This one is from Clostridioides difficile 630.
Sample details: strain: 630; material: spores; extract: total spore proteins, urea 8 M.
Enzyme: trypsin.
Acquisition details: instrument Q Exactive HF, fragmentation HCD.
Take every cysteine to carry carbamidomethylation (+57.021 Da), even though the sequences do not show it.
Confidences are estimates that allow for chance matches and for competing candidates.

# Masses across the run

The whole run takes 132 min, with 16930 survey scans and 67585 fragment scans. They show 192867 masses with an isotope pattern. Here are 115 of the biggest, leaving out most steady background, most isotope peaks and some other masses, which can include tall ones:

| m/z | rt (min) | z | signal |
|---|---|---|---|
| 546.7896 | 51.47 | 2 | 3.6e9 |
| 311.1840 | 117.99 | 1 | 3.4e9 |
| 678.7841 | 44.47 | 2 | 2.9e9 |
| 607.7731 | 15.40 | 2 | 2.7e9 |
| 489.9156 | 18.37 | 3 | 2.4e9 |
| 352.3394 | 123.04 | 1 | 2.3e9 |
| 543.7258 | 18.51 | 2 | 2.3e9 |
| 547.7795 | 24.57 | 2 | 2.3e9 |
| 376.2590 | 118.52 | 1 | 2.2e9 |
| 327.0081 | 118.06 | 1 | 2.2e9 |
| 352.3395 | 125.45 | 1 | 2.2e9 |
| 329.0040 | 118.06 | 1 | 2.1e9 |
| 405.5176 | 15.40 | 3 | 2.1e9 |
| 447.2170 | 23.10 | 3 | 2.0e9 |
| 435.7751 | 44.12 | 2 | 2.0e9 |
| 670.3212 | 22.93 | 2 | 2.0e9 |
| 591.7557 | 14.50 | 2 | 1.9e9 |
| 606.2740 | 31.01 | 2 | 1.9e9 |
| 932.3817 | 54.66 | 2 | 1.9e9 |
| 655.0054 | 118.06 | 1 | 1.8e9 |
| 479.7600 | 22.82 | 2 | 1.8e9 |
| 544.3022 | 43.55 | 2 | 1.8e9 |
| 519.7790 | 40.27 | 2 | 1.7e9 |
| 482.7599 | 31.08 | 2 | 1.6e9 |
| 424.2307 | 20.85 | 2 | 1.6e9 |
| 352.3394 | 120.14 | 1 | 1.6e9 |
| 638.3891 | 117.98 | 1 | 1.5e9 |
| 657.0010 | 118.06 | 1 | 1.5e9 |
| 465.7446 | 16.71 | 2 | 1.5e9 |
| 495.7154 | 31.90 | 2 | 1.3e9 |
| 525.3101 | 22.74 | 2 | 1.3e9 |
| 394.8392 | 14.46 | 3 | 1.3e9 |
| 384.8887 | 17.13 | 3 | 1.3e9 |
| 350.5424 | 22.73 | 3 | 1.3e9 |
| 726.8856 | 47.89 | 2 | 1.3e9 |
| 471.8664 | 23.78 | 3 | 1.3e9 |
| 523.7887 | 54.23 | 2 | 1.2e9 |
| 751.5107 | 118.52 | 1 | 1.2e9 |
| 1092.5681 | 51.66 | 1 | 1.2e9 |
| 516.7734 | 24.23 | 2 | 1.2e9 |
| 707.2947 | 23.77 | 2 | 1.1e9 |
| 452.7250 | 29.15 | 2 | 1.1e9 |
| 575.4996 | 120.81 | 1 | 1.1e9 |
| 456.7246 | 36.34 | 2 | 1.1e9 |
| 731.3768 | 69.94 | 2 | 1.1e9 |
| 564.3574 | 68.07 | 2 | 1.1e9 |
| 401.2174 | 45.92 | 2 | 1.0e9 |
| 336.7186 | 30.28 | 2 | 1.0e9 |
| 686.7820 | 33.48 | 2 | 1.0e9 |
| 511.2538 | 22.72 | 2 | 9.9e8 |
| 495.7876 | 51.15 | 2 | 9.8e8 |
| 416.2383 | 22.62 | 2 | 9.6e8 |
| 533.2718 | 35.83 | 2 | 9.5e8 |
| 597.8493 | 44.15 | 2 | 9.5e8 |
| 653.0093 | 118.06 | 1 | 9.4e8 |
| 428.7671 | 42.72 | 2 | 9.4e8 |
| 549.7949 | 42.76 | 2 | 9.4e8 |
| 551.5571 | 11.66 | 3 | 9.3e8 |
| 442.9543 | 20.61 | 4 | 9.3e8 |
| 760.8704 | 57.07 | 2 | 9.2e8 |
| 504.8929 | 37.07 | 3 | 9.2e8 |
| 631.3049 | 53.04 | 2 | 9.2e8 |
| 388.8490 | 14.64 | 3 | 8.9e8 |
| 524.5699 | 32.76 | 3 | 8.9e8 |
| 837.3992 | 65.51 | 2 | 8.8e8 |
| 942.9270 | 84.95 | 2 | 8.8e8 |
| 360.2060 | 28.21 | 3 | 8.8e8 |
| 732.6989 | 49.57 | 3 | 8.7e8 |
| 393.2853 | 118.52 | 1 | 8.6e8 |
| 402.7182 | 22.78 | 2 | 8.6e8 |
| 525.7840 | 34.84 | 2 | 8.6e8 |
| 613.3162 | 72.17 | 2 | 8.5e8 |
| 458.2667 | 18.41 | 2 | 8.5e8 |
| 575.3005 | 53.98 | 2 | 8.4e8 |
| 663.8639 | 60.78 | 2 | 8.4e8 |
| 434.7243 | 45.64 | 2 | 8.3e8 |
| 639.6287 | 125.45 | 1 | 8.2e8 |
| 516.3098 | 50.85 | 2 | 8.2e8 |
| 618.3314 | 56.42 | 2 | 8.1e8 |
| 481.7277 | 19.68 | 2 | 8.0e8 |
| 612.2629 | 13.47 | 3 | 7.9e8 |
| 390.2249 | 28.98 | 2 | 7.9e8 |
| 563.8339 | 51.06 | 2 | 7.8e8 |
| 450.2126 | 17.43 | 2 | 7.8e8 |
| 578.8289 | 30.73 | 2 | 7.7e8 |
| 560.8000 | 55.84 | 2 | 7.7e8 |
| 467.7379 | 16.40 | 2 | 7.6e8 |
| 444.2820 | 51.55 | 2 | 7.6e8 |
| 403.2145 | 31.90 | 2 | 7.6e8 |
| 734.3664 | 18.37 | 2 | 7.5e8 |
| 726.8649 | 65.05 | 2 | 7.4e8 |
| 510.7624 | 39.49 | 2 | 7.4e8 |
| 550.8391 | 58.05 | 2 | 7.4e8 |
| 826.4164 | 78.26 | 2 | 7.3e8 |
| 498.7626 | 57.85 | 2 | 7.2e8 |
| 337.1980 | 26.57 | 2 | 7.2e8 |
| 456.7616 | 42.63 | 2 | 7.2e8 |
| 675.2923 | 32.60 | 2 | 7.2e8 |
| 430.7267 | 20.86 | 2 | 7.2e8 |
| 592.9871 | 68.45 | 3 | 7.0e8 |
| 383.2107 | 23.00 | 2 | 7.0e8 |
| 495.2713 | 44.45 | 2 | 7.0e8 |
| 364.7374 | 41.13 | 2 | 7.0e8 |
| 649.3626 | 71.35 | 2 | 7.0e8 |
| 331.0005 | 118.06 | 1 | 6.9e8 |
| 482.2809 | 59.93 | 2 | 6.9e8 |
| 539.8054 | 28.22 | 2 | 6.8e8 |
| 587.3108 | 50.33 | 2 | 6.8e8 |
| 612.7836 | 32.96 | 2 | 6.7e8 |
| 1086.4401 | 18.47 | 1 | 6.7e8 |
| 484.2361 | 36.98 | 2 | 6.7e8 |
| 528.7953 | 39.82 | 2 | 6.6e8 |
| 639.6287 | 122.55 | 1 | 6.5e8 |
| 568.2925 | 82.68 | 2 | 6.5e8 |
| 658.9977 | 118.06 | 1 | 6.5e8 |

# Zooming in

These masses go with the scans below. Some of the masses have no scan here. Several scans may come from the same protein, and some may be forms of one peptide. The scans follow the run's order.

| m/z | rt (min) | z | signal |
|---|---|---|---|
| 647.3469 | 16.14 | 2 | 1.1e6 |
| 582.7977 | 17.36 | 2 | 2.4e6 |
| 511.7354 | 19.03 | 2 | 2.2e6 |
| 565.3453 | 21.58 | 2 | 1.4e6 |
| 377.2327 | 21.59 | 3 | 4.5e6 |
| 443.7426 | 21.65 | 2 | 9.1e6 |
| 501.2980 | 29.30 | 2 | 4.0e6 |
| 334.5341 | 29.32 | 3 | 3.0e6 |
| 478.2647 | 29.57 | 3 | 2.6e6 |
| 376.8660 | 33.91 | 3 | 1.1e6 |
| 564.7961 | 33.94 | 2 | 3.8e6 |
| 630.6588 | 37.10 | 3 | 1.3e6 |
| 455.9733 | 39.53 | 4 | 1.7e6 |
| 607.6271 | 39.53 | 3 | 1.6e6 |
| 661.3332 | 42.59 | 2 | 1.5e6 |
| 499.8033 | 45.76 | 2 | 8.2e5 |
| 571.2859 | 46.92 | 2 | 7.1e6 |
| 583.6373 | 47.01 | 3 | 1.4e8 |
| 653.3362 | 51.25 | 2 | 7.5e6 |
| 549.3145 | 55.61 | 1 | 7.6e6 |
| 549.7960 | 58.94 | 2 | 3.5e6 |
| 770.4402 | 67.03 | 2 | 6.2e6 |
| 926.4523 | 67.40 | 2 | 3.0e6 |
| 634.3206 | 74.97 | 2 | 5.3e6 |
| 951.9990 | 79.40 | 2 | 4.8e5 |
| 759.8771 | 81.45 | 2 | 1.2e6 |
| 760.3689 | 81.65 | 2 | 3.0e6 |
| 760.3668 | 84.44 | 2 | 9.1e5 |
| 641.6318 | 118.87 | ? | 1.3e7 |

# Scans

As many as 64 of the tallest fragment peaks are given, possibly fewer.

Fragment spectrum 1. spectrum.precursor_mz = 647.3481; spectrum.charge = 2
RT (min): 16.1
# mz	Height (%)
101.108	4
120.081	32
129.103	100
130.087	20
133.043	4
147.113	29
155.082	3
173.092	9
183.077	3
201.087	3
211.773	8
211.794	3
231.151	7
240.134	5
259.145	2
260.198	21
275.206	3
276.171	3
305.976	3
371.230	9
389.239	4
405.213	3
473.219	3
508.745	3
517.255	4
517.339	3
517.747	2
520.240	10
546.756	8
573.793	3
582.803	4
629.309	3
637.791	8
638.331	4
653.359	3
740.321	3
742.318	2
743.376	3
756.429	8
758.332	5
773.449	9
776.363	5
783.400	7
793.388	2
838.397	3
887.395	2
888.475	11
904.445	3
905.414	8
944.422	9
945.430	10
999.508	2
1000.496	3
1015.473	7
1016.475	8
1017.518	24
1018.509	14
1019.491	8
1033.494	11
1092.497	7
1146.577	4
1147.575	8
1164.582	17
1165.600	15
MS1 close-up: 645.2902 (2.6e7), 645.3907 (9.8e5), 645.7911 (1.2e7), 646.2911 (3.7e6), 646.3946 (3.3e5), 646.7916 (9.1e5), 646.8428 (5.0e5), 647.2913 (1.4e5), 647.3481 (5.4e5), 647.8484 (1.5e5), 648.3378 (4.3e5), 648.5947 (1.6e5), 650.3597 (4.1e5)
Putative peptide: KFEDQQKEIK via the M+1 peak
Probability: 99%
From: ABC-type transport system, ATP-binding protein (CD630_01700, Q18CQ9)
Explained peaks: y1 147.113, y2 260.198, y3 389.239, y4 517.339, y6 773.449, y7 888.475, y8 1017.518, y9 1164.582, y9++ 582.803, b2 276.171, b3 405.213, b4 520.240, b6 776.363, b7 904.445, b8 1033.494, b8++ 517.255, b9 1146.577, b9++ 573.793, y1-H2O 129.103, y1-NH3 130.087, y3-H2O 371.230, y6-NH3 756.429, y8-H2O 999.508, y8-NH3 1000.496, y9-NH3 1147.575, b2-NH3 259.145, b6-H2O 758.332, b8-H2O 1015.473, b8-NH3 1016.475, b8-NH3++ 508.745, a1 101.108, precursor-NH3++ 638.331, Imm-F 120.081

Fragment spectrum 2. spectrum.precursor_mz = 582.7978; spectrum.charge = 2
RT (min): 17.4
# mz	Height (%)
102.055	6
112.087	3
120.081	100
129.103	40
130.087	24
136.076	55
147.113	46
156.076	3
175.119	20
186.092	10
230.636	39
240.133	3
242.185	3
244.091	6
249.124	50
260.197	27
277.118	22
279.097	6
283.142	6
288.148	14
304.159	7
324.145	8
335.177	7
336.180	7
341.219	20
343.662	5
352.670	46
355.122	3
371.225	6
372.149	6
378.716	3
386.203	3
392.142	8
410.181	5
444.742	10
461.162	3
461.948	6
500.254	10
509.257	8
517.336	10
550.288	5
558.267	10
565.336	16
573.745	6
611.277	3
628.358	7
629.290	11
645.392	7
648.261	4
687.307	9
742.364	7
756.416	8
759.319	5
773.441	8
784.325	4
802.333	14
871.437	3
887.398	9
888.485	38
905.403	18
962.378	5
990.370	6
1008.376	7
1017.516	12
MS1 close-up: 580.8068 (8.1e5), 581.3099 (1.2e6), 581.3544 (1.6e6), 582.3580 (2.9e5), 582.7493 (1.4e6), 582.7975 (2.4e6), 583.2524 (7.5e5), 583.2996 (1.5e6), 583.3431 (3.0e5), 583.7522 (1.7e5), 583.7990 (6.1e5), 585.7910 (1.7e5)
Putative peptide: FEDQQKEIK
Probability: 99%
From: ABC-type transport system, ATP-binding protein (CD630_01700, Q18CQ9)
Explained peaks: y1 147.113, y2 260.197, y4 517.336, y5 645.392, y6 773.441, y7 888.485, y7++ 444.742, y8 1017.516, y8++ 509.257, b2 277.118, b3 392.142, b5 648.261, b7 905.403, y1-H2O 129.103, y1-NH3 130.087, y2-H2O 242.185, y3-H2O 371.225, y5-NH3 628.358, y6-NH3 756.416, y6-NH3++ 378.716, y7-NH3 871.437, y8-H2O++ 500.254, b6-NH3 759.319, b7-H2O 887.398, a2 249.124, int(DQ) 244.091, int(DQQ) 372.149, int(QKE) 386.203, Imm-E 102.055, Imm-F 120.081

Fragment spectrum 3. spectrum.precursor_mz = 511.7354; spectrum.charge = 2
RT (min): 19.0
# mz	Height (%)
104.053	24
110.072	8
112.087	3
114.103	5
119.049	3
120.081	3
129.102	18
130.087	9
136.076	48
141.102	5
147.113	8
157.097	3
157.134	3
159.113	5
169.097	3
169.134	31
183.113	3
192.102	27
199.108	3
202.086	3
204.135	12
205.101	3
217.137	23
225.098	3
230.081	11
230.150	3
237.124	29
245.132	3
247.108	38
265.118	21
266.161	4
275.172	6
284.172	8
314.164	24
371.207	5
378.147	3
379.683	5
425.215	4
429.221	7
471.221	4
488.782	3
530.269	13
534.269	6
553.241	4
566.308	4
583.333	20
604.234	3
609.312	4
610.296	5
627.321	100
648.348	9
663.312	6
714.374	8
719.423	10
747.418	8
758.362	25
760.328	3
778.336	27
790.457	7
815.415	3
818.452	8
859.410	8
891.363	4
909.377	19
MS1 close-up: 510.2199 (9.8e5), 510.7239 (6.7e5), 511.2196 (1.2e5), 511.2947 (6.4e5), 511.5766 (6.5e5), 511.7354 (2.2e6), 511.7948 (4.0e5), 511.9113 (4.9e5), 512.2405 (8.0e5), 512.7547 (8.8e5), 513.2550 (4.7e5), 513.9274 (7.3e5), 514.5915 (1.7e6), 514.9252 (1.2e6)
Putative peptide: IMDEYSHK
Probability: 99%
From: ABC-type transport system, ATP-binding protein (CD630_01700, Q18CQ9)
Explained peaks: y1 147.113, y2 284.172, y3 371.207, y4 534.269, y5 663.312, y6 778.336, y7 909.377, b2 245.132, y1-H2O 129.102, y1-NH3 130.087, y2-H2O 266.161, y6-H2O 760.328, y7-H2O 891.363, a2 217.137, Imm-M 104.053, Imm-H 110.072, Imm-Y 136.076

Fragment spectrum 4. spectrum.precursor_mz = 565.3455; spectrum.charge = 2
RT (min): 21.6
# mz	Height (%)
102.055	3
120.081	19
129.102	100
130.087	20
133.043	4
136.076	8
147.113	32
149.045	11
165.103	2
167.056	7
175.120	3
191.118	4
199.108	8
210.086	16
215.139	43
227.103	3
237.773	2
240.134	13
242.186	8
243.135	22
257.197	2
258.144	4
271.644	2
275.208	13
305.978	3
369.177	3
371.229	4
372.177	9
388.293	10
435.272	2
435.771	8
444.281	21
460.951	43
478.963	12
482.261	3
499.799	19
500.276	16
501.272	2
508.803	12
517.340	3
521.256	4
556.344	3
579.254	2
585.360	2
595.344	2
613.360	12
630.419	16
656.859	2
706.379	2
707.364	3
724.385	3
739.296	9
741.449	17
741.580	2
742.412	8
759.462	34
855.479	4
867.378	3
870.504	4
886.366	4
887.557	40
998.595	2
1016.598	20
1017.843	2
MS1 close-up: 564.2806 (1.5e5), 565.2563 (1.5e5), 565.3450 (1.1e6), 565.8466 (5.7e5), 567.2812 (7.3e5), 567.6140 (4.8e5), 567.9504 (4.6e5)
Putative peptide: IEKELELKK
Probability: 99%
From: ABC-type transport system, ATP-binding protein (CD630_01700, Q18CQ9)
Explained peaks: y1 147.113, y2 275.208, y3 388.293, y4 517.340, y5 630.419, y6 759.462, y7 887.557, y7++ 444.281, y8 1016.598, y8++ 508.803, b2 243.135, b3 371.229, b4 500.276, b5 613.360, b7 855.479, y1-H2O 129.102, y1-NH3 130.087, y2-H2O 257.197, y6-H2O 741.449, y7-H2O++ 435.272, y7-NH3++ 435.771, y8-H2O 998.595, y8-H2O++ 499.799, b4-H2O 482.261, b5-H2O 595.344, b6-H2O 724.385, a2 215.139, a5 585.360, precursor-H2O++ 556.344, int(EK-H2O) 240.134, int(LK) 242.186, int(EK) 258.144, int(ELE) 372.177, Imm-E 102.055

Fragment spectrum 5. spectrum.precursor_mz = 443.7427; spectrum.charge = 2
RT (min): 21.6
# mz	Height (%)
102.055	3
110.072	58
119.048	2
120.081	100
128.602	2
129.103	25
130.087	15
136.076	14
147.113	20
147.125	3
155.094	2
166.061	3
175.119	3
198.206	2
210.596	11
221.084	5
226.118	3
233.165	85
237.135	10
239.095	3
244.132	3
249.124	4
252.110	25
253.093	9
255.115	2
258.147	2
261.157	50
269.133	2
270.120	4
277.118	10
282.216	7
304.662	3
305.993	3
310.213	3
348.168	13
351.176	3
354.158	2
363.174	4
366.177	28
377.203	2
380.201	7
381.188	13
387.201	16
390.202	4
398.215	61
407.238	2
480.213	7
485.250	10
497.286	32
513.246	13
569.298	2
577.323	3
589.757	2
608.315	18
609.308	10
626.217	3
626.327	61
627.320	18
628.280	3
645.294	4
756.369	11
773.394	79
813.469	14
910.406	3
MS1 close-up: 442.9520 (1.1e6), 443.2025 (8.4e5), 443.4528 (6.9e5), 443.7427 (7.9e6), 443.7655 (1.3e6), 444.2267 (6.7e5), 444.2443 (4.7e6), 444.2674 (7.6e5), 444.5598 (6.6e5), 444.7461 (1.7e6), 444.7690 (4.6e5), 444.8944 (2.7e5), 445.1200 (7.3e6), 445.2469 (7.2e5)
Putative peptide: IFEVHNK
Probability: 99%
From: ABC-type transport system, ATP-binding protein (CD630_01700, Q18CQ9)
Explained peaks: y1 147.113, y3 398.215, y4 497.286, y6 773.394, y6++ 387.201, b2 261.157, b3 390.202, b5 626.327, y1-H2O 129.103, y1-NH3 130.087, y2-NH3 244.132, y3-NH3 381.188, y6-NH3 756.369, b5-H2O 608.315, b5-H2O++ 304.662, a2 233.165, int(VH) 237.135, int(FE-CO) 249.124, int(HN) 252.110, int(FE) 277.118, int(EVH-H2O) 348.168, int(VHN) 351.176, int(EVH) 366.177, int(FEVH) 513.246, Imm-E 102.055, Imm-H 110.072, Imm-F 120.081

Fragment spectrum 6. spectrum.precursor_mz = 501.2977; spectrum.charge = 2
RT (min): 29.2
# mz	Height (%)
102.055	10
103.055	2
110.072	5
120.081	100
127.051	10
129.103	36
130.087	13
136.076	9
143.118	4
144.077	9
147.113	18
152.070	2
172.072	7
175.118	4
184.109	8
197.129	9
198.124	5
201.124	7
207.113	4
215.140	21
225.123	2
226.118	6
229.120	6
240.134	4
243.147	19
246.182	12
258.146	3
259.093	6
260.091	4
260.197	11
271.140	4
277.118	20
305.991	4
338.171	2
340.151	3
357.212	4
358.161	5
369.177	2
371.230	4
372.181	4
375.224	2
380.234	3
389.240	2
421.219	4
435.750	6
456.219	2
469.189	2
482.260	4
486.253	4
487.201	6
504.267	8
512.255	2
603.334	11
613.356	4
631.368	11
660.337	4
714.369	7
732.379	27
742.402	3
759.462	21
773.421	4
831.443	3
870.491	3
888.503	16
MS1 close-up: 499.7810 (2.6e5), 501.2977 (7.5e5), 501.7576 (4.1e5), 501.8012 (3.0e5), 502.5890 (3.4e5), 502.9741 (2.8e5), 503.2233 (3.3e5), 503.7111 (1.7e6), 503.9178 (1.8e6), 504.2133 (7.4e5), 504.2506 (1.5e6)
Against scan 4, the neutral mass is about 128.10 Da lighter. The peaks in common include scan 4's b3, b5 and y1. Moved by the same mass, divided by the ion's charge: that scan's y3 to 260.197 (y2 here), y4 to 389.240 (y3 here), y6 to 631.368 (y5 here), y7 to 759.462 (y6 here), y7++ to 380.234 (y6++ here).
Putative peptide: IEKELELK
Probability: 90%
From: ABC-type transport system, ATP-binding protein (CD630_01700, Q18CQ9)
Explained peaks: y1 147.113, y2 260.197, y3 389.240, y5 631.368, y6 759.462, y6++ 380.234, y7 888.503, b3 371.230, b5 613.356, b6 742.402, y1-H2O 129.103, y1-NH3 130.087, y7-H2O 870.491, y7-H2O++ 435.750, b2-H2O 225.123, b4-H2O 482.260, a2 215.140, Imm-E 102.055

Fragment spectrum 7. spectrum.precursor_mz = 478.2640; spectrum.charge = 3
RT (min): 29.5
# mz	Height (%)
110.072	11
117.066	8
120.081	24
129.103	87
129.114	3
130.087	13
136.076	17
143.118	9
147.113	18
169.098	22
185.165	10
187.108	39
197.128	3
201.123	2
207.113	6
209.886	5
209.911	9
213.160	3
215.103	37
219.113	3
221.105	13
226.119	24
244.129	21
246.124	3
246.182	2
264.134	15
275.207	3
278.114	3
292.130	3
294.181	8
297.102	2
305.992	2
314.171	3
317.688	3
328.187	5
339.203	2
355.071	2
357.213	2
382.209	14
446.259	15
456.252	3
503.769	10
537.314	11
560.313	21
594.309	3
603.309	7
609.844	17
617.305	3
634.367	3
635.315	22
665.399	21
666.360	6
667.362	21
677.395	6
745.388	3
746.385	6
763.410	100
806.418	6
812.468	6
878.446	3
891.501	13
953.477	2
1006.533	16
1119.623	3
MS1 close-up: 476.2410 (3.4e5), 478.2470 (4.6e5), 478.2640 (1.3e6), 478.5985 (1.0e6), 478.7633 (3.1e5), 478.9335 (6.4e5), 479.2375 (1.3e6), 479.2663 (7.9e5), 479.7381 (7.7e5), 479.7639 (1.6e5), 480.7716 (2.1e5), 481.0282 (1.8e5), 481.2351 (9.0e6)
Putative peptide: VDVLDKPEAYRK
Probability: 99%
From: ABC-type transport system, ATP-binding protein (CD630_01700, Q18CQ9)
Explained peaks: y1 147.113, y4 537.314, y5 666.360, y6 763.410, y6++ 382.209, y7 891.501, y7++ 446.259, y8 1006.533, y8++ 503.769, y9 1119.623, y9++ 560.313, y10++ 609.844, y11++ 667.362, b2 215.103, b3 314.171, y1-H2O 129.103, y1-NH3 130.087, y6-NH3 746.385, a2 187.108, int(VL-CO) 185.165, int(VL) 213.160, int(DK) 244.129, int(DVL) 328.187, int(LDK) 357.213, int(PEAYR) 617.305, Imm-R 129.114, Imm-Y 136.076

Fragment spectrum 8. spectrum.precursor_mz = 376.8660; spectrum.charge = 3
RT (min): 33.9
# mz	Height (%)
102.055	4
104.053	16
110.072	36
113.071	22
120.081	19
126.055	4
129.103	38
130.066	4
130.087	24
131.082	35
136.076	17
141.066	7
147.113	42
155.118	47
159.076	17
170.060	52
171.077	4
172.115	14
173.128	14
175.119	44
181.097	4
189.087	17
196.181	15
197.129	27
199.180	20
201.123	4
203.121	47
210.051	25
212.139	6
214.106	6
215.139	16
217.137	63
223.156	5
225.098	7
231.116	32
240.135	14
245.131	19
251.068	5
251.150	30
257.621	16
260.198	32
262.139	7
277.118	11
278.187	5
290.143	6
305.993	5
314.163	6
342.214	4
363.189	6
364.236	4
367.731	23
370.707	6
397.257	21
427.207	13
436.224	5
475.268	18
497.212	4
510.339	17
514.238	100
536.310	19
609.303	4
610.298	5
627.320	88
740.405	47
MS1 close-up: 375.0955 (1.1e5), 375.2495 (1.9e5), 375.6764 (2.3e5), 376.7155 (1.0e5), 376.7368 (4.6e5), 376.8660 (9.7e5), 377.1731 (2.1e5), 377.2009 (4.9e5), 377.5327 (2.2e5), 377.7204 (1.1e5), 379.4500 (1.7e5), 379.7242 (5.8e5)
Putative peptide: GTVMLISHDR
Probability: 99%
From: ABC-type transport system, ATP-binding protein (CD630_01700, Q18CQ9)
Explained peaks: y1 175.119, y2 290.143, y3 427.207, y3++ 214.106, y4 514.238, y4++ 257.621, y5 627.320, y5++ 314.163, y6 740.405, y6++ 370.707, y7++ 436.224, b2 159.076, y4-NH3 497.212, y5-H2O 609.303, y5-NH3 610.298, b2-H2O 141.066, b3-H2O 240.135, a2 131.082, Imm-M 104.053, Imm-H 110.072

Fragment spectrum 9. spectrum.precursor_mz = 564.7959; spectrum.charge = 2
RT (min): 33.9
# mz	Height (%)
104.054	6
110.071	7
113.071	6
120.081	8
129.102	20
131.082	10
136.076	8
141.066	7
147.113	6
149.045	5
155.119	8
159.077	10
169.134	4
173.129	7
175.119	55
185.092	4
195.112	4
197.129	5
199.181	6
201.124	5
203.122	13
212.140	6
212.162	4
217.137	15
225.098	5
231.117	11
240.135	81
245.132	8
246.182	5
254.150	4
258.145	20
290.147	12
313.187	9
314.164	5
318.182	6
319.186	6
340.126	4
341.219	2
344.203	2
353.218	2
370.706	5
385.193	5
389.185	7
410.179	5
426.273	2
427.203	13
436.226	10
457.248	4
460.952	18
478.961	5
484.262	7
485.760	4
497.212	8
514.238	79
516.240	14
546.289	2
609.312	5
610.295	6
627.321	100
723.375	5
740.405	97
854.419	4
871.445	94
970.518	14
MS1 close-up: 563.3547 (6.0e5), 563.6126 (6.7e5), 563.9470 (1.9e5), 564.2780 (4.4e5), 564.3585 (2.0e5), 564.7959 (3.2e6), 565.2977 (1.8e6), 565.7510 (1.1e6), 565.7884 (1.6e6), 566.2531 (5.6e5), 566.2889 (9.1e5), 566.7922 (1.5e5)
The same neutral mass as scan 8, at another charge and at about the same time. Recurring here: scan 8's y2, y3, y4, y5, y5++, y6, y6++ and y7++.
Putative peptide: GTVMLISHDR
Probability: 99%
From: ABC-type transport system, ATP-binding protein (CD630_01700, Q18CQ9)
Explained peaks: y1 175.119, y2 290.147, y3 427.203, y4 514.238, y5 627.321, y5++ 314.164, y6 740.405, y6++ 370.706, y7 871.445, y7++ 436.226, y8 970.518, y8++ 485.760, b2 159.077, b3 258.145, b4 389.185, y3-NH3 410.179, y4-NH3 497.212, y5-H2O 609.312, y5-NH3 610.295, y6-NH3 723.375, y7-NH3 854.419, b2-H2O 141.066, b3-H2O 240.135, b5-H2O 484.262, a2 131.082, int(TV-CO) 173.129, int(TV) 201.124, int(VM-CO) 203.122, int(ML-CO) 217.137, int(SH) 225.098, int(VM) 231.117, int(ML) 245.132, int(SHD) 340.126, int(VML) 344.203, Imm-M 104.054, Imm-H 110.071

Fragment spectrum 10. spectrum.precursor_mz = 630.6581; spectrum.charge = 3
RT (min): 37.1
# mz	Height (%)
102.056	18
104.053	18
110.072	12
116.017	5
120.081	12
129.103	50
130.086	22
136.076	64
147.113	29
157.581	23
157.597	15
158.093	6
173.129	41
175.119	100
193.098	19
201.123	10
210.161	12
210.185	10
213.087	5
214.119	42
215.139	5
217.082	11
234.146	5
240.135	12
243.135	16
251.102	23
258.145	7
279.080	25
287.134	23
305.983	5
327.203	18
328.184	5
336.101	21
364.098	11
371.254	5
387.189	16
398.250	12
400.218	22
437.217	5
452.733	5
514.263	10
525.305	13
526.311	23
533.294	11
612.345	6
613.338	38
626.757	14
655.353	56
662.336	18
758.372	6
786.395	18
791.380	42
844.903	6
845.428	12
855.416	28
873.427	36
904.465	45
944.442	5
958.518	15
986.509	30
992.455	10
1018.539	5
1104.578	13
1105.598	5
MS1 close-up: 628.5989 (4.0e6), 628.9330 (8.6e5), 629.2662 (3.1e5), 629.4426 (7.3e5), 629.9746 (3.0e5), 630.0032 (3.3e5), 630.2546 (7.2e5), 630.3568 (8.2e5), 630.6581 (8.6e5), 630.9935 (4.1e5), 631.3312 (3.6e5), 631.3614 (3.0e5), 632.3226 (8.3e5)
Putative peptide: RQIQEMSIIEEKEEK
Probability: 99%
From: ABC-type transport system, ATP-binding protein (CD630_01700, Q18CQ9)
Explained peaks: y1 147.113, y4 533.294, y5 662.336, y6 791.380, y7 904.465, y7++ 452.733, y9 1104.578, b3 398.250, b4 526.311, b5 655.353, b5++ 328.184, b6 786.395, b7 873.427, b7++ 437.217, b8 986.509, y1-H2O 129.103, y1-NH3 130.086, y2-H2O 258.145, y3-H2O 387.189, b7-H2O 855.416, a7 845.428, a8 958.518, Imm-E 102.056, Imm-M 104.053

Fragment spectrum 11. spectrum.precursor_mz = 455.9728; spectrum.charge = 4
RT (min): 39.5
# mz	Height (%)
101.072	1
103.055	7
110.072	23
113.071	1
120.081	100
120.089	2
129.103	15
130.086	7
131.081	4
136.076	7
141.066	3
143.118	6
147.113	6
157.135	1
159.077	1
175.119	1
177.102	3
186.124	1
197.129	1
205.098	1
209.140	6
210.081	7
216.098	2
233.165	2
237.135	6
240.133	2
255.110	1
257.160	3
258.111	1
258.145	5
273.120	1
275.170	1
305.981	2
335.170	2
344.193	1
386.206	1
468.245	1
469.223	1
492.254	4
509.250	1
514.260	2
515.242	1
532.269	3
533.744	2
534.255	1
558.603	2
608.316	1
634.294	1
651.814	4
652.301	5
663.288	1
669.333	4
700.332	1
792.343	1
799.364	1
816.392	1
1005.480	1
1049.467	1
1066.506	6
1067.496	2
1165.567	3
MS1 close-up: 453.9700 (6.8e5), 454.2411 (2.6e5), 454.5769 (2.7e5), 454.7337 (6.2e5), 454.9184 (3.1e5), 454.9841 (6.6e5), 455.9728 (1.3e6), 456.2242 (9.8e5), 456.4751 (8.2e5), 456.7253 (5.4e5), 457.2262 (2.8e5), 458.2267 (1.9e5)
Putative peptide: FGTNVHVSYFHQEQK
Probability: 99%
From: ABC-type transport system, ATP-binding protein (CD630_01700, Q18CQ9)
Explained peaks: y1 147.113, y2 275.170, y4 532.269, y5 669.333, y5++ 335.170, y6 816.392, y8 1066.506, y8++ 533.744, y9 1165.567, y10++ 651.814, y14+++ 558.603, b2 205.098, b9 1005.480, y1-H2O 129.103, y1-NH3 130.086, y2-H2O 257.160, y2-NH3 258.145, y3-H2O 386.206, y4-H2O 514.260, y4-NH3 515.242, y5-NH3 652.301, y6-NH3 799.364, y8-NH3 1049.467, b12-H2O++ 700.332, a2 177.102, int(GT-CO) 131.081, int(GT-H2O) 141.066, int(GT) 159.077, int(VH-CO) 209.140, int(TN) 216.098, int(VH) 237.135, int(GTN-H2O) 255.110, int(GTN) 273.120, Imm-Q 101.072, Imm-H 110.072, Imm-F 120.081, Imm-Y 136.076

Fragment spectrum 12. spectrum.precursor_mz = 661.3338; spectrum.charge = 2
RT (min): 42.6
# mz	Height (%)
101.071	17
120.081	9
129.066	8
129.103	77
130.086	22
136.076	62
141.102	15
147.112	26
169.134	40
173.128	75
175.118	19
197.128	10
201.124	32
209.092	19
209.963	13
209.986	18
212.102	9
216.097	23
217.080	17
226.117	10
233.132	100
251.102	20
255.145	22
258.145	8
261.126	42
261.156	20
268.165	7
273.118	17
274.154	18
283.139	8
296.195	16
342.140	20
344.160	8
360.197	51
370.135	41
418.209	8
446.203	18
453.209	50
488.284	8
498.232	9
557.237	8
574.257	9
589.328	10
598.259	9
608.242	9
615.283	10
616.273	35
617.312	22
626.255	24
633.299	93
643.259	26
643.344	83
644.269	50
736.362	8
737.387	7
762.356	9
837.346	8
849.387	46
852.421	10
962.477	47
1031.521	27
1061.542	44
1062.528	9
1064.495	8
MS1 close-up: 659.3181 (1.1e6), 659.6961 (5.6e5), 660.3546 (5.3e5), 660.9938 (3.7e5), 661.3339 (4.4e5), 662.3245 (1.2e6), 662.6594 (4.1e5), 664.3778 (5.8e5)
Putative peptide: M[Oxidation]IVLSCNNLNK
Probability: 99%
From: ABC-type transport system, ATP-binding protein (CD630_01700, Q18CQ9)
Explained peaks: y1 147.112, y2 261.156, y4 488.284, y6 762.356, y7 849.387, y8 962.477, y9 1061.542, b2 261.126, b3 360.197, y1-H2O 129.103, y1-NH3 130.086, b2-CH4SO 197.128, b3-CH4SO 296.195, a2 233.132

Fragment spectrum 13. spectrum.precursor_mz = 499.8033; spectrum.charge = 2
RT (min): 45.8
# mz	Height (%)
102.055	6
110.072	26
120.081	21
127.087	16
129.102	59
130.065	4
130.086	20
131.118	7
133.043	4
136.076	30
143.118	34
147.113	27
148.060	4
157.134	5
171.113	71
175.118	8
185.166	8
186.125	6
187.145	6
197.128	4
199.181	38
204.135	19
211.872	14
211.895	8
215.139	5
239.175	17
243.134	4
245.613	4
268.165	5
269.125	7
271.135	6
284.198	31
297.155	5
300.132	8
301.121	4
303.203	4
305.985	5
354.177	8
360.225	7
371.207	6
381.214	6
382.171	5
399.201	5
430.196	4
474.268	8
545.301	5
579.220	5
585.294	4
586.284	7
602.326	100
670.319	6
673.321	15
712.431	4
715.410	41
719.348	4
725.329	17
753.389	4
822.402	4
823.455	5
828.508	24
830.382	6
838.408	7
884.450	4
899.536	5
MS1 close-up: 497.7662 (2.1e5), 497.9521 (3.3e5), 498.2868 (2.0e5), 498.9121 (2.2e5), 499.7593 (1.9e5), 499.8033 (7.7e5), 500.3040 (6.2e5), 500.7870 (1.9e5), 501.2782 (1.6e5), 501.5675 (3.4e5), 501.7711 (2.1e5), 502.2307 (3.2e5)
Putative peptide: VALIGANGVGK
Probability: 99%
From: ABC-type transport system, ATP-binding protein (CD630_01700, Q18CQ9)
Explained peaks: y1 147.113, y2 204.135, y3 303.203, y4 360.225, y5 474.268, y6 545.301, y7 602.326, y8 715.410, y10 899.536, b2 171.113, b3 284.198, y1-H2O 129.102, y1-NH3 130.086, y2-H2O 186.125, y7-NH3 585.294, a2 143.118, int(GANG) 300.132

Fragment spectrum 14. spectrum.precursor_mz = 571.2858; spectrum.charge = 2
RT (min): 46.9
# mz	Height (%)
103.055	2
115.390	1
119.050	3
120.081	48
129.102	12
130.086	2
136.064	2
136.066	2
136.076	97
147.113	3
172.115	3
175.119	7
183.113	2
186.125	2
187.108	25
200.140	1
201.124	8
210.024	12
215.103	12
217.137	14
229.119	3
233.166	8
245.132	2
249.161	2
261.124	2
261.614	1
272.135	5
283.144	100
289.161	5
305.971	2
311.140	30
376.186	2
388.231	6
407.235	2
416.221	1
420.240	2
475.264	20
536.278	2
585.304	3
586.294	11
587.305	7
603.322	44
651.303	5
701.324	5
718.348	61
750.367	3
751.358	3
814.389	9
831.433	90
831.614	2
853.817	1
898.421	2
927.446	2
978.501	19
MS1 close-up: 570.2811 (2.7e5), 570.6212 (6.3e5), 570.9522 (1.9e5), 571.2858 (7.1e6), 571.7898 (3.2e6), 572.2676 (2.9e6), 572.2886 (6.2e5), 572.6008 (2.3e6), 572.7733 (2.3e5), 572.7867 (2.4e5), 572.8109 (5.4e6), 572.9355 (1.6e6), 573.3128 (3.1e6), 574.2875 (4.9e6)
Putative peptide: YFLDQSVNR
Probability: 99%
From: ABC-type transport system, ATP-binding protein (CD630_01700, Q18CQ9)
Explained peaks: y1 175.119, y2 289.161, y3 388.231, y4 475.264, y5 603.322, y6 718.348, y7 831.433, y7++ 416.221, y8 978.501, b2 311.140, y2-NH3 272.135, y5-NH3 586.294, y6-NH3 701.324, a2 283.144, int(SV) 187.108, int(LD-CO) 201.124, int(LD) 229.119, int(FLD) 376.186, Imm-F 120.081, Imm-Y 136.076

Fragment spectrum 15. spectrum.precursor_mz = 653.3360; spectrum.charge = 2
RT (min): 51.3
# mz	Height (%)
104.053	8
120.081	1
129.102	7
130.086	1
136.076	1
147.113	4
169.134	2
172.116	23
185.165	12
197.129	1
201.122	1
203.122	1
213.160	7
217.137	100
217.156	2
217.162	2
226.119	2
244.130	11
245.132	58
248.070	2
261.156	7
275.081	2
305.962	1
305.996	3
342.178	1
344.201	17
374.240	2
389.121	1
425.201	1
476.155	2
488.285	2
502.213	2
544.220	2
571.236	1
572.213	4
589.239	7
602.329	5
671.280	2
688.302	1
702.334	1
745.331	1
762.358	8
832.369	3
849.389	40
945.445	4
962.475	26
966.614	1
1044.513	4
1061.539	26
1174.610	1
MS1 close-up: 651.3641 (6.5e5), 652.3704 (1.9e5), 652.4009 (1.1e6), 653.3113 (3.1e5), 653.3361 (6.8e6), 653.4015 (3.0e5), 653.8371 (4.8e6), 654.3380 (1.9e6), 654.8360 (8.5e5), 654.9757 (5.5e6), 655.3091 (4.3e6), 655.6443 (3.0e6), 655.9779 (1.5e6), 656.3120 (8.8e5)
Compared with scan 12, this peptide measures about 16.00 Da lighter. Shared peaks include that scan's y1, y2, y4, y6, y7, y8 and y9. Shifted by that mass: scan 12's b2 to 245.132, b3 to 344.201.
Putative peptide: MIVLSCNNLNK
Probability: 99%
From: ABC-type transport system, ATP-binding protein (CD630_01700, Q18CQ9)
Explained peaks: y1 147.113, y2 261.156, y3 374.240, y4 488.285, y5 602.329, y6 762.358, y7 849.389, y7++ 425.201, y8 962.475, y9 1061.539, b2 245.132, b3 344.201, y1-H2O 129.102, y1-NH3 130.086, y2-NH3 244.130, y6-NH3 745.331, y7-NH3 832.369, y8-NH3 945.445, y9-NH3 1044.513, a2 217.137, int(IV-CO) 185.165, int(LS) 201.122, int(IV) 213.160, int(SC) 248.070, int(CN) 275.081, int(NNL) 342.178, int(CNN) 389.121, int(SCNN) 476.155, Imm-M 104.053

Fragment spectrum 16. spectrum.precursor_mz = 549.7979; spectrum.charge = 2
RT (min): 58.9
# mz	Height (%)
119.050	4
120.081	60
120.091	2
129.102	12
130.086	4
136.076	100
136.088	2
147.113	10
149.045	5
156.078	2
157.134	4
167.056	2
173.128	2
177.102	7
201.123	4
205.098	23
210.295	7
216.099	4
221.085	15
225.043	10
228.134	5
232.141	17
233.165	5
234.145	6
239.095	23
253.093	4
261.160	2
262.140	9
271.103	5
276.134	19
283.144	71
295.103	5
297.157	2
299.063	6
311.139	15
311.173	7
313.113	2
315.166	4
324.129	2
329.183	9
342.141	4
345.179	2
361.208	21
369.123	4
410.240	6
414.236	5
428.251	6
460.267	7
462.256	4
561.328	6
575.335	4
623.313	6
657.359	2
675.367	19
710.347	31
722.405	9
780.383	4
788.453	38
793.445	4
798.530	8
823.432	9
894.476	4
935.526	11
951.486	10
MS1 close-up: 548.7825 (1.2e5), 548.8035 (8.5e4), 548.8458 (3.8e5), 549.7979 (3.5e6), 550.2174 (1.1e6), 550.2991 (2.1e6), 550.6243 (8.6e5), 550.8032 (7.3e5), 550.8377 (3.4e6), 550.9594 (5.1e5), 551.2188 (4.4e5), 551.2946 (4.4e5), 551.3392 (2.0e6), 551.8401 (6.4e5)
Putative peptide: YFLNTVVDK
Probability: 90%
From: ABC-type transport system, ATP-binding protein (CD630_01700, Q18CQ9)
Explained peaks: y1 147.113, y2 262.140, y3 361.208, y5 561.328, y6 675.367, y7 788.453, y8 935.526, b2 311.139, y1-H2O 129.102, y1-NH3 130.086, y6-H2O 657.359, y6-H2O++ 329.183, a2 283.144, int(TV-CO) 173.128, int(TV) 201.123, int(NT) 216.099, int(LN) 228.134, int(FL-CO) 233.165, int(FL) 261.160, int(NTV-H2O) 297.157, int(NTV) 315.166, int(NTVV) 414.236, int(LNTV) 428.251, Imm-F 120.081, Imm-Y 136.076

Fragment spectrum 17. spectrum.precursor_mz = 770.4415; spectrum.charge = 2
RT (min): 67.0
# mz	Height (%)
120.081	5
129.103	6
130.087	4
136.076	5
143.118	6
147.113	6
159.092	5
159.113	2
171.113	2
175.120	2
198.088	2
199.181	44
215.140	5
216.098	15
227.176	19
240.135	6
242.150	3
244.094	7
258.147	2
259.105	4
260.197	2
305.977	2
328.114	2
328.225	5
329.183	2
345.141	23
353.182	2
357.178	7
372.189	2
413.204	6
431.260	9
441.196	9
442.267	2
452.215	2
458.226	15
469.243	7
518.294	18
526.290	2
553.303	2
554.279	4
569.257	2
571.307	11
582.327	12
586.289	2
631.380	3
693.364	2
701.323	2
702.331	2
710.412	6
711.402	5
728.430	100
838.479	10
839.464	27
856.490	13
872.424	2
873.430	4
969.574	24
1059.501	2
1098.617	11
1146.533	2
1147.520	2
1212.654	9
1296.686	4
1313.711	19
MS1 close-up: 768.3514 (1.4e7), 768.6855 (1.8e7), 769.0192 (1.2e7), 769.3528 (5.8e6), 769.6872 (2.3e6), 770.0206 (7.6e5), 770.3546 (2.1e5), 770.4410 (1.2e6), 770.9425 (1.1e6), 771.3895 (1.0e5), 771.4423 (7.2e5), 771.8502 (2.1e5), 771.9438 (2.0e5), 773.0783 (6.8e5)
Putative peptide: IITNELQPLSGNIK
Probability: 99%
From: ABC-type transport system, ATP-binding protein (CD630_01700, Q18CQ9)
Explained peaks: y1 147.113, y2 260.197, y4 431.260, y5 518.294, y6 631.380, y7 728.430, y8 856.490, y9 969.574, y10 1098.617, y11 1212.654, y12 1313.711, b2 227.176, b3 328.225, b4 442.267, b5 571.307, y1-H2O 129.103, y1-NH3 130.087, y7-NH3 711.402, y8-H2O 838.479, y8-NH3 839.464, y12-NH3 1296.686, b5-H2O 553.303, b5-NH3 554.279, a2 199.181, int(TN-H2O) 198.088, int(IT) 215.140, int(TN) 216.098, int(LSG-H2O) 240.135, int(LQ) 242.150, int(NE) 244.094, int(LSG) 258.147, int(SGN) 259.105, int(ITN) 329.183, int(TNE) 345.141, int(NEL) 357.178, int(LSGN) 372.189, int(ITNE) 458.226, int(PLSGN) 469.243, int(PLSGNI) 582.327

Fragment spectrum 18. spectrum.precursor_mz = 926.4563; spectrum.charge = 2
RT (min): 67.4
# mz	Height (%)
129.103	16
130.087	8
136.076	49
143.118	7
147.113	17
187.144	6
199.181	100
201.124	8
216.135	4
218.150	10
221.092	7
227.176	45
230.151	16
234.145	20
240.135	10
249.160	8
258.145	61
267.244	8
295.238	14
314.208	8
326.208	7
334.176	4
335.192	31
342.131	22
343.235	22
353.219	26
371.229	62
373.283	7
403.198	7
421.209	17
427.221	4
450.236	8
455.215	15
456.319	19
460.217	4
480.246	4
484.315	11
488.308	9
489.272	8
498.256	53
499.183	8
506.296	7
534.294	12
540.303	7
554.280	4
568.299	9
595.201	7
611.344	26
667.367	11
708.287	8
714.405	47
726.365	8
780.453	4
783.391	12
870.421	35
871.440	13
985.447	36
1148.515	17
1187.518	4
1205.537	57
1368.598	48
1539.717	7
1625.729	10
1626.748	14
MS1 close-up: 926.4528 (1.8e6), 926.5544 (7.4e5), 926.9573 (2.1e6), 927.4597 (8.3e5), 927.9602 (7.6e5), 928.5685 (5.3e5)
Putative peptide: IISGIYGYDSGDIYTSK
Probability: 99%
From: ABC-type transport system, ATP-binding protein (CD630_01700, Q18CQ9)
Explained peaks: y1 147.113, y2 234.145, y3 335.192, y4 498.256, y5 611.344, y6 726.365, y7 783.391, y8 870.421, y9 985.447, y10 1148.515, y11 1205.537, y12 1368.598, y15 1625.729, b2 227.176, b3 314.208, b4 371.229, b5 484.315, y1-H2O 129.103, y1-NH3 130.087, y2-H2O 216.135, y4-H2O 480.246, y11-H2O 1187.518, b4-H2O 353.219, a2 199.181, a4 343.235, a5 456.319, int(IS) 201.124, int(YG) 221.092, int(ISG-H2O) 240.135, int(ISG) 258.145, int(GIY) 334.176, int(SGIY) 421.209, int(YGYD) 499.183, Imm-Y 136.076

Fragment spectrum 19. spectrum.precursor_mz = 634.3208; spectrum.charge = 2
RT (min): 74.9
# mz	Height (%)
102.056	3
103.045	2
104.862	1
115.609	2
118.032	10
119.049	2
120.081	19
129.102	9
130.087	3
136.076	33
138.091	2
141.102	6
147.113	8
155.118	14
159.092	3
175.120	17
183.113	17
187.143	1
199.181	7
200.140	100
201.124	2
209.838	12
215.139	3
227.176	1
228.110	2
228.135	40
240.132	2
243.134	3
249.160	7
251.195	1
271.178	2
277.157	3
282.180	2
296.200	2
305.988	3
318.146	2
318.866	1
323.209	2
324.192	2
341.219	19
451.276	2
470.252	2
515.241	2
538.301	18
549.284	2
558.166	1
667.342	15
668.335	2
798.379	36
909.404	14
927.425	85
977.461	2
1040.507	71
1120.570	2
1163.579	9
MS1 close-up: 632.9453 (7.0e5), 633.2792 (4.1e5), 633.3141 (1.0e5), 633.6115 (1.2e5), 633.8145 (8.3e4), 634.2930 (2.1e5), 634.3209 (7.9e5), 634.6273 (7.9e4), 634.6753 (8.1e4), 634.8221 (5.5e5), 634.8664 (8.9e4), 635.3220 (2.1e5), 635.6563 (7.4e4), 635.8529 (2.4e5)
Putative peptide: NLIEMESYLR
Probability: 99%
From: ABC-type transport system, ATP-binding protein (CD630_01700, Q18CQ9)
Explained peaks: y1 175.120, y4 538.301, y5 667.342, y6 798.379, y7 927.425, y8 1040.507, b2 228.135, b3 341.219, y2-NH3 271.178, y7-H2O 909.404, b3-H2O 323.209, b3-NH3 324.192, a2 200.140, int(LI-CO) 199.181, int(IE-CO) 215.139, int(LI) 227.176, int(IE) 243.134, int(YL-CO) 249.160, int(YL) 277.157, Imm-E 102.056, Imm-Y 136.076

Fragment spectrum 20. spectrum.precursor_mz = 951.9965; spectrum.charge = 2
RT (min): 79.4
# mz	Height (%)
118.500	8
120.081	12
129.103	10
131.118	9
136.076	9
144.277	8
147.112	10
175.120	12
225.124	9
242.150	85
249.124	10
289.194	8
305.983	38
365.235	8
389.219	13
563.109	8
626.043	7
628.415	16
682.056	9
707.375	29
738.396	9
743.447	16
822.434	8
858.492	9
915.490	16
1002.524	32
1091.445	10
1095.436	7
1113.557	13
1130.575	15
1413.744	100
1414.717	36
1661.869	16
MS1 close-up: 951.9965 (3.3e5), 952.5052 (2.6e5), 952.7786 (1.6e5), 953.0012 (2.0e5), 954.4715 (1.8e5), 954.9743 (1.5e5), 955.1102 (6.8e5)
Putative peptide: IQFTPSVQSGN[Deamidated]DVLQIR
Probability: 98%
From: ABC-type transport system, ATP-binding protein (CD630_01700, Q18CQ9)
Explained peaks: y1 175.120, y5 628.415, y6 743.447, y8 915.490, y9 1002.524, y10 1130.575, y13 1413.744, y13++ 707.375, y15 1661.869, b2 242.150, b3 389.219, y10-NH3 1113.557, y15-H2O++ 822.434, b2-NH3 225.124, int(FT) 249.124, Imm-F 120.081

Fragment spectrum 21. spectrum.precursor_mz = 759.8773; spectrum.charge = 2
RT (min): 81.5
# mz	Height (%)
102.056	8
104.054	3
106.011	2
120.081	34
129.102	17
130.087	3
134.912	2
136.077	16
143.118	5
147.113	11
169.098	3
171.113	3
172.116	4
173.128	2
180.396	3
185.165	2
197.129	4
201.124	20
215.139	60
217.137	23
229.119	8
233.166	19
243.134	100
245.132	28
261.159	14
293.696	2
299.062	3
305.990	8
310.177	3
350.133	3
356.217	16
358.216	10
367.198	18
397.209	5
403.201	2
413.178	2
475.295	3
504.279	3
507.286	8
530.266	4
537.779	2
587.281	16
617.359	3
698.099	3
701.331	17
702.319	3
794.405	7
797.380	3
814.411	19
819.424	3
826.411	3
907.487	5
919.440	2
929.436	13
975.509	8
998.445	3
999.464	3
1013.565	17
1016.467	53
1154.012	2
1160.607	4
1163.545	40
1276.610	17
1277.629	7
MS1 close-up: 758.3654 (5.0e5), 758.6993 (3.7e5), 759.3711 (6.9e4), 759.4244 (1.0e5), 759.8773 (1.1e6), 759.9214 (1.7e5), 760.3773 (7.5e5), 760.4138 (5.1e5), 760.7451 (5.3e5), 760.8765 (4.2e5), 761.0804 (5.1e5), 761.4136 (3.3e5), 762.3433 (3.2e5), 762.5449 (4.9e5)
Putative peptide: LELFSDLNGYGYK
Probability: 99%
From: ABC-type transport system, ATP-binding protein (CD630_01700, Q18CQ9)
Explained peaks: y1 147.113, y2 310.177, y3 367.198, y4 530.266, y5 587.281, y6 701.331, y7 814.411, y8 929.436, y9 1016.467, y10 1163.545, y11 1276.610, b2 243.134, b3 356.217, y1-H2O 129.102, y1-NH3 130.087, y7-NH3 797.380, y9-H2O 998.445, a2 215.139, int(DL-CO) 201.124, int(DL) 229.119, int(LF-CO) 233.166, int(LF) 261.159, int(FSD) 350.133, Imm-E 102.056, Imm-F 120.081, Imm-Y 136.077

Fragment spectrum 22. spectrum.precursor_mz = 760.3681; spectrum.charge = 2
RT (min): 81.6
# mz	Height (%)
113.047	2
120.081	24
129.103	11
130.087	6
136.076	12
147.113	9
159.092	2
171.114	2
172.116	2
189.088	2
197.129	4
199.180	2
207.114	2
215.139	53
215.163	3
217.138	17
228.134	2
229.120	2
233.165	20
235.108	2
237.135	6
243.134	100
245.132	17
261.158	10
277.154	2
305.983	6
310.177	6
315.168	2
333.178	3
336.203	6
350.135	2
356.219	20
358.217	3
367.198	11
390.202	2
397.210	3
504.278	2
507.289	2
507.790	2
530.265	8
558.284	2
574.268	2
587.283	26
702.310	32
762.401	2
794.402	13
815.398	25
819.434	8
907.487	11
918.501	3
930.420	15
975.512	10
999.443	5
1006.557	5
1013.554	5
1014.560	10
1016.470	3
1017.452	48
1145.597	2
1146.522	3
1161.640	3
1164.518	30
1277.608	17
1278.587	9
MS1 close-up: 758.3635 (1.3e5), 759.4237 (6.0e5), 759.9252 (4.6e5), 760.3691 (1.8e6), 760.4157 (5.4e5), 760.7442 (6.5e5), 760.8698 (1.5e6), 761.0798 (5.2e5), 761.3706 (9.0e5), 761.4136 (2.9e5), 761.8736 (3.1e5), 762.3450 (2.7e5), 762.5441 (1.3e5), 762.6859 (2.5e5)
Against scan 21, the neutral mass is about 0.98 Da heavier. Shared peaks include scan 21's b2, b3, y1, y2, y3, y4 and y5. Moved by the same mass: scan 21's y6 to 702.310, y7 to 815.398, y8 to 930.420, y9 to 1017.452, y10 to 1164.518.
Putative peptide: LELFSDLN[Deamidated]GYGYK
Probability: 99%
From: ABC-type transport system, ATP-binding protein (CD630_01700, Q18CQ9)
Explained peaks: y1 147.113, y2 310.177, y3 367.198, y4 530.265, y5 587.283, y6 702.310, y7 815.398, y8 930.420, y9 1017.452, y10 1164.518, y11 1277.608, b2 243.134, b3 356.219, y1-H2O 129.103, y1-NH3 130.087, y9-H2O 999.443, y10-H2O 1146.522, a2 215.139, int(FS-CO) 207.114, int(DL) 229.120, int(LF-CO) 233.165, int(FS) 235.108, int(LF) 261.158, int(FSD) 350.135, int(ELF) 390.202, Imm-F 120.081, Imm-Y 136.076

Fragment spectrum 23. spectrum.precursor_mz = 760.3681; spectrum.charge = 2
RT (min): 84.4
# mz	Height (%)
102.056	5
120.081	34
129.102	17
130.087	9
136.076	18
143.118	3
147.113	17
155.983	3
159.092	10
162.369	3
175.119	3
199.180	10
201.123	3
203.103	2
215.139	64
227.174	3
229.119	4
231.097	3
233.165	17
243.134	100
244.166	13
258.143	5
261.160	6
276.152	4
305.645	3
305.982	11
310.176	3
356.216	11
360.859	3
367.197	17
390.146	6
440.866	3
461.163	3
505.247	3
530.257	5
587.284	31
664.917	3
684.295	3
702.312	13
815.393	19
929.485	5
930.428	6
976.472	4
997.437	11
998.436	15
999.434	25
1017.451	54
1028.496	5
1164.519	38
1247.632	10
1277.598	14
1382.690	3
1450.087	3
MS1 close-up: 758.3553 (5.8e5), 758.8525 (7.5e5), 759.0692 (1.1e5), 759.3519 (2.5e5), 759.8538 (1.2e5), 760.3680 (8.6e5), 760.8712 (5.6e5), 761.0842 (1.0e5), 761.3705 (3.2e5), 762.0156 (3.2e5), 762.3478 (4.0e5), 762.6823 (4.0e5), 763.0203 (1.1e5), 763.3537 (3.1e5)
Same precursor as scan 22, but 3 min later. The peaks in common include that scan's y4, y5, y6, y7, y8, y9, y10 and y11.
Putative peptide: LELFSDLN[Deamidated]GYGYK
Probability: 99%
From: ABC-type transport system, ATP-binding protein (CD630_01700, Q18CQ9)
Explained peaks: y1 147.113, y2 310.176, y3 367.197, y4 530.257, y5 587.284, y6 702.312, y7 815.393, y8 930.428, y9 1017.451, y10 1164.519, y11 1277.598, b2 243.134, b3 356.216, y1-H2O 129.102, y1-NH3 130.087, y9-H2O 999.434, a2 215.139, int(DL-CO) 201.123, int(DL) 229.119, int(LF-CO) 233.165, int(LF) 261.160, Imm-E 102.056, Imm-F 120.081, Imm-Y 136.076

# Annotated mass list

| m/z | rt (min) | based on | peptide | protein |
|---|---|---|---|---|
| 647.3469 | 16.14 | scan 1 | KFEDQQKEIK via the M+1 peak | ABC-type transport system, ATP-binding protein (Q18CQ9) |
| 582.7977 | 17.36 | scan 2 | FEDQQKEIK | ABC-type transport system, ATP-binding protein (Q18CQ9) |
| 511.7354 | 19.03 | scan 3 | IMDEYSHK | ABC-type transport system, ATP-binding protein (Q18CQ9) |
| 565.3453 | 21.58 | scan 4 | IEKELELKK | ABC-type transport system, ATP-binding protein (Q18CQ9) |
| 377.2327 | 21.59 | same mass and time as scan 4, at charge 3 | IEKELELKK | ABC-type transport system, ATP-binding protein (Q18CQ9) |
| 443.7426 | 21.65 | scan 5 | IFEVHNK | ABC-type transport system, ATP-binding protein (Q18CQ9) |
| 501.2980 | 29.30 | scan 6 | IEKELELK | ABC-type transport system, ATP-binding protein (Q18CQ9) |
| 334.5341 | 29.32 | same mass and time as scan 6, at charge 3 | IEKELELK | ABC-type transport system, ATP-binding protein (Q18CQ9) |
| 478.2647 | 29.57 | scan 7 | VDVLDKPEAYRK | ABC-type transport system, ATP-binding protein (Q18CQ9) |
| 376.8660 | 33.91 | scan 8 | GTVMLISHDR | ABC-type transport system, ATP-binding protein (Q18CQ9) |
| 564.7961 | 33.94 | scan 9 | GTVMLISHDR | ABC-type transport system, ATP-binding protein (Q18CQ9) |
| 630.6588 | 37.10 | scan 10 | RQIQEMSIIEEKEEK | ABC-type transport system, ATP-binding protein (Q18CQ9) |
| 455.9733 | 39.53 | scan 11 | FGTNVHVSYFHQEQK | ABC-type transport system, ATP-binding protein (Q18CQ9) |
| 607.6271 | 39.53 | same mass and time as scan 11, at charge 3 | FGTNVHVSYFHQEQK | ABC-type transport system, ATP-binding protein (Q18CQ9) |
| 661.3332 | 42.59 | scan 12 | M[Oxidation]IVLSCNNLNK | ABC-type transport system, ATP-binding protein (Q18CQ9) |
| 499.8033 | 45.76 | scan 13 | VALIGANGVGK | ABC-type transport system, ATP-binding protein (Q18CQ9) |
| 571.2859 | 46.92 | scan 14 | YFLDQSVNR | ABC-type transport system, ATP-binding protein (Q18CQ9) |
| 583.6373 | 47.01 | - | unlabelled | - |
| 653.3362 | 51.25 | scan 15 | MIVLSCNNLNK | ABC-type transport system, ATP-binding protein (Q18CQ9) |
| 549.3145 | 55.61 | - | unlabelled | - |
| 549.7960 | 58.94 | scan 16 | YFLNTVVDK | ABC-type transport system, ATP-binding protein (Q18CQ9) |
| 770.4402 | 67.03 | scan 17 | IITNELQPLSGNIK | ABC-type transport system, ATP-binding protein (Q18CQ9) |
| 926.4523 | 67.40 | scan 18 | IISGIYGYDSGDIYTSK | ABC-type transport system, ATP-binding protein (Q18CQ9) |
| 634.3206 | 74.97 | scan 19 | NLIEMESYLR | ABC-type transport system, ATP-binding protein (Q18CQ9) |
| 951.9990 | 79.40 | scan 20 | IQFTPSVQSGN[Deamidated]DVLQIR | ABC-type transport system, ATP-binding protein (Q18CQ9) |
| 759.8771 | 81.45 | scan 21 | LELFSDLNGYGYK | ABC-type transport system, ATP-binding protein (Q18CQ9) |
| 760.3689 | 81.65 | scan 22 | LELFSDLN[Deamidated]GYGYK | ABC-type transport system, ATP-binding protein (Q18CQ9) |
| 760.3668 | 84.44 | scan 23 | LELFSDLN[Deamidated]GYGYK | ABC-type transport system, ATP-binding protein (Q18CQ9) |
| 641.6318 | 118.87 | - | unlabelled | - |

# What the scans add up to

- Scans 1, 2, 3, 4, 5, 6, 7, 8, 9, 10, 11, 12, 13, 14, 15, 16, 17, 18, 19, 20, 21, 22 and 23: 19 peptides of ABC-type transport system, ATP-binding protein (CD630_01700, Q18CQ9). These scans cover residues 1-11, 48-64, 93-102, 123-143, 214-239, 257-274, 305-316, 320-336, 361-371, 377-405, 507-515 and 539-553 of its 637 residues.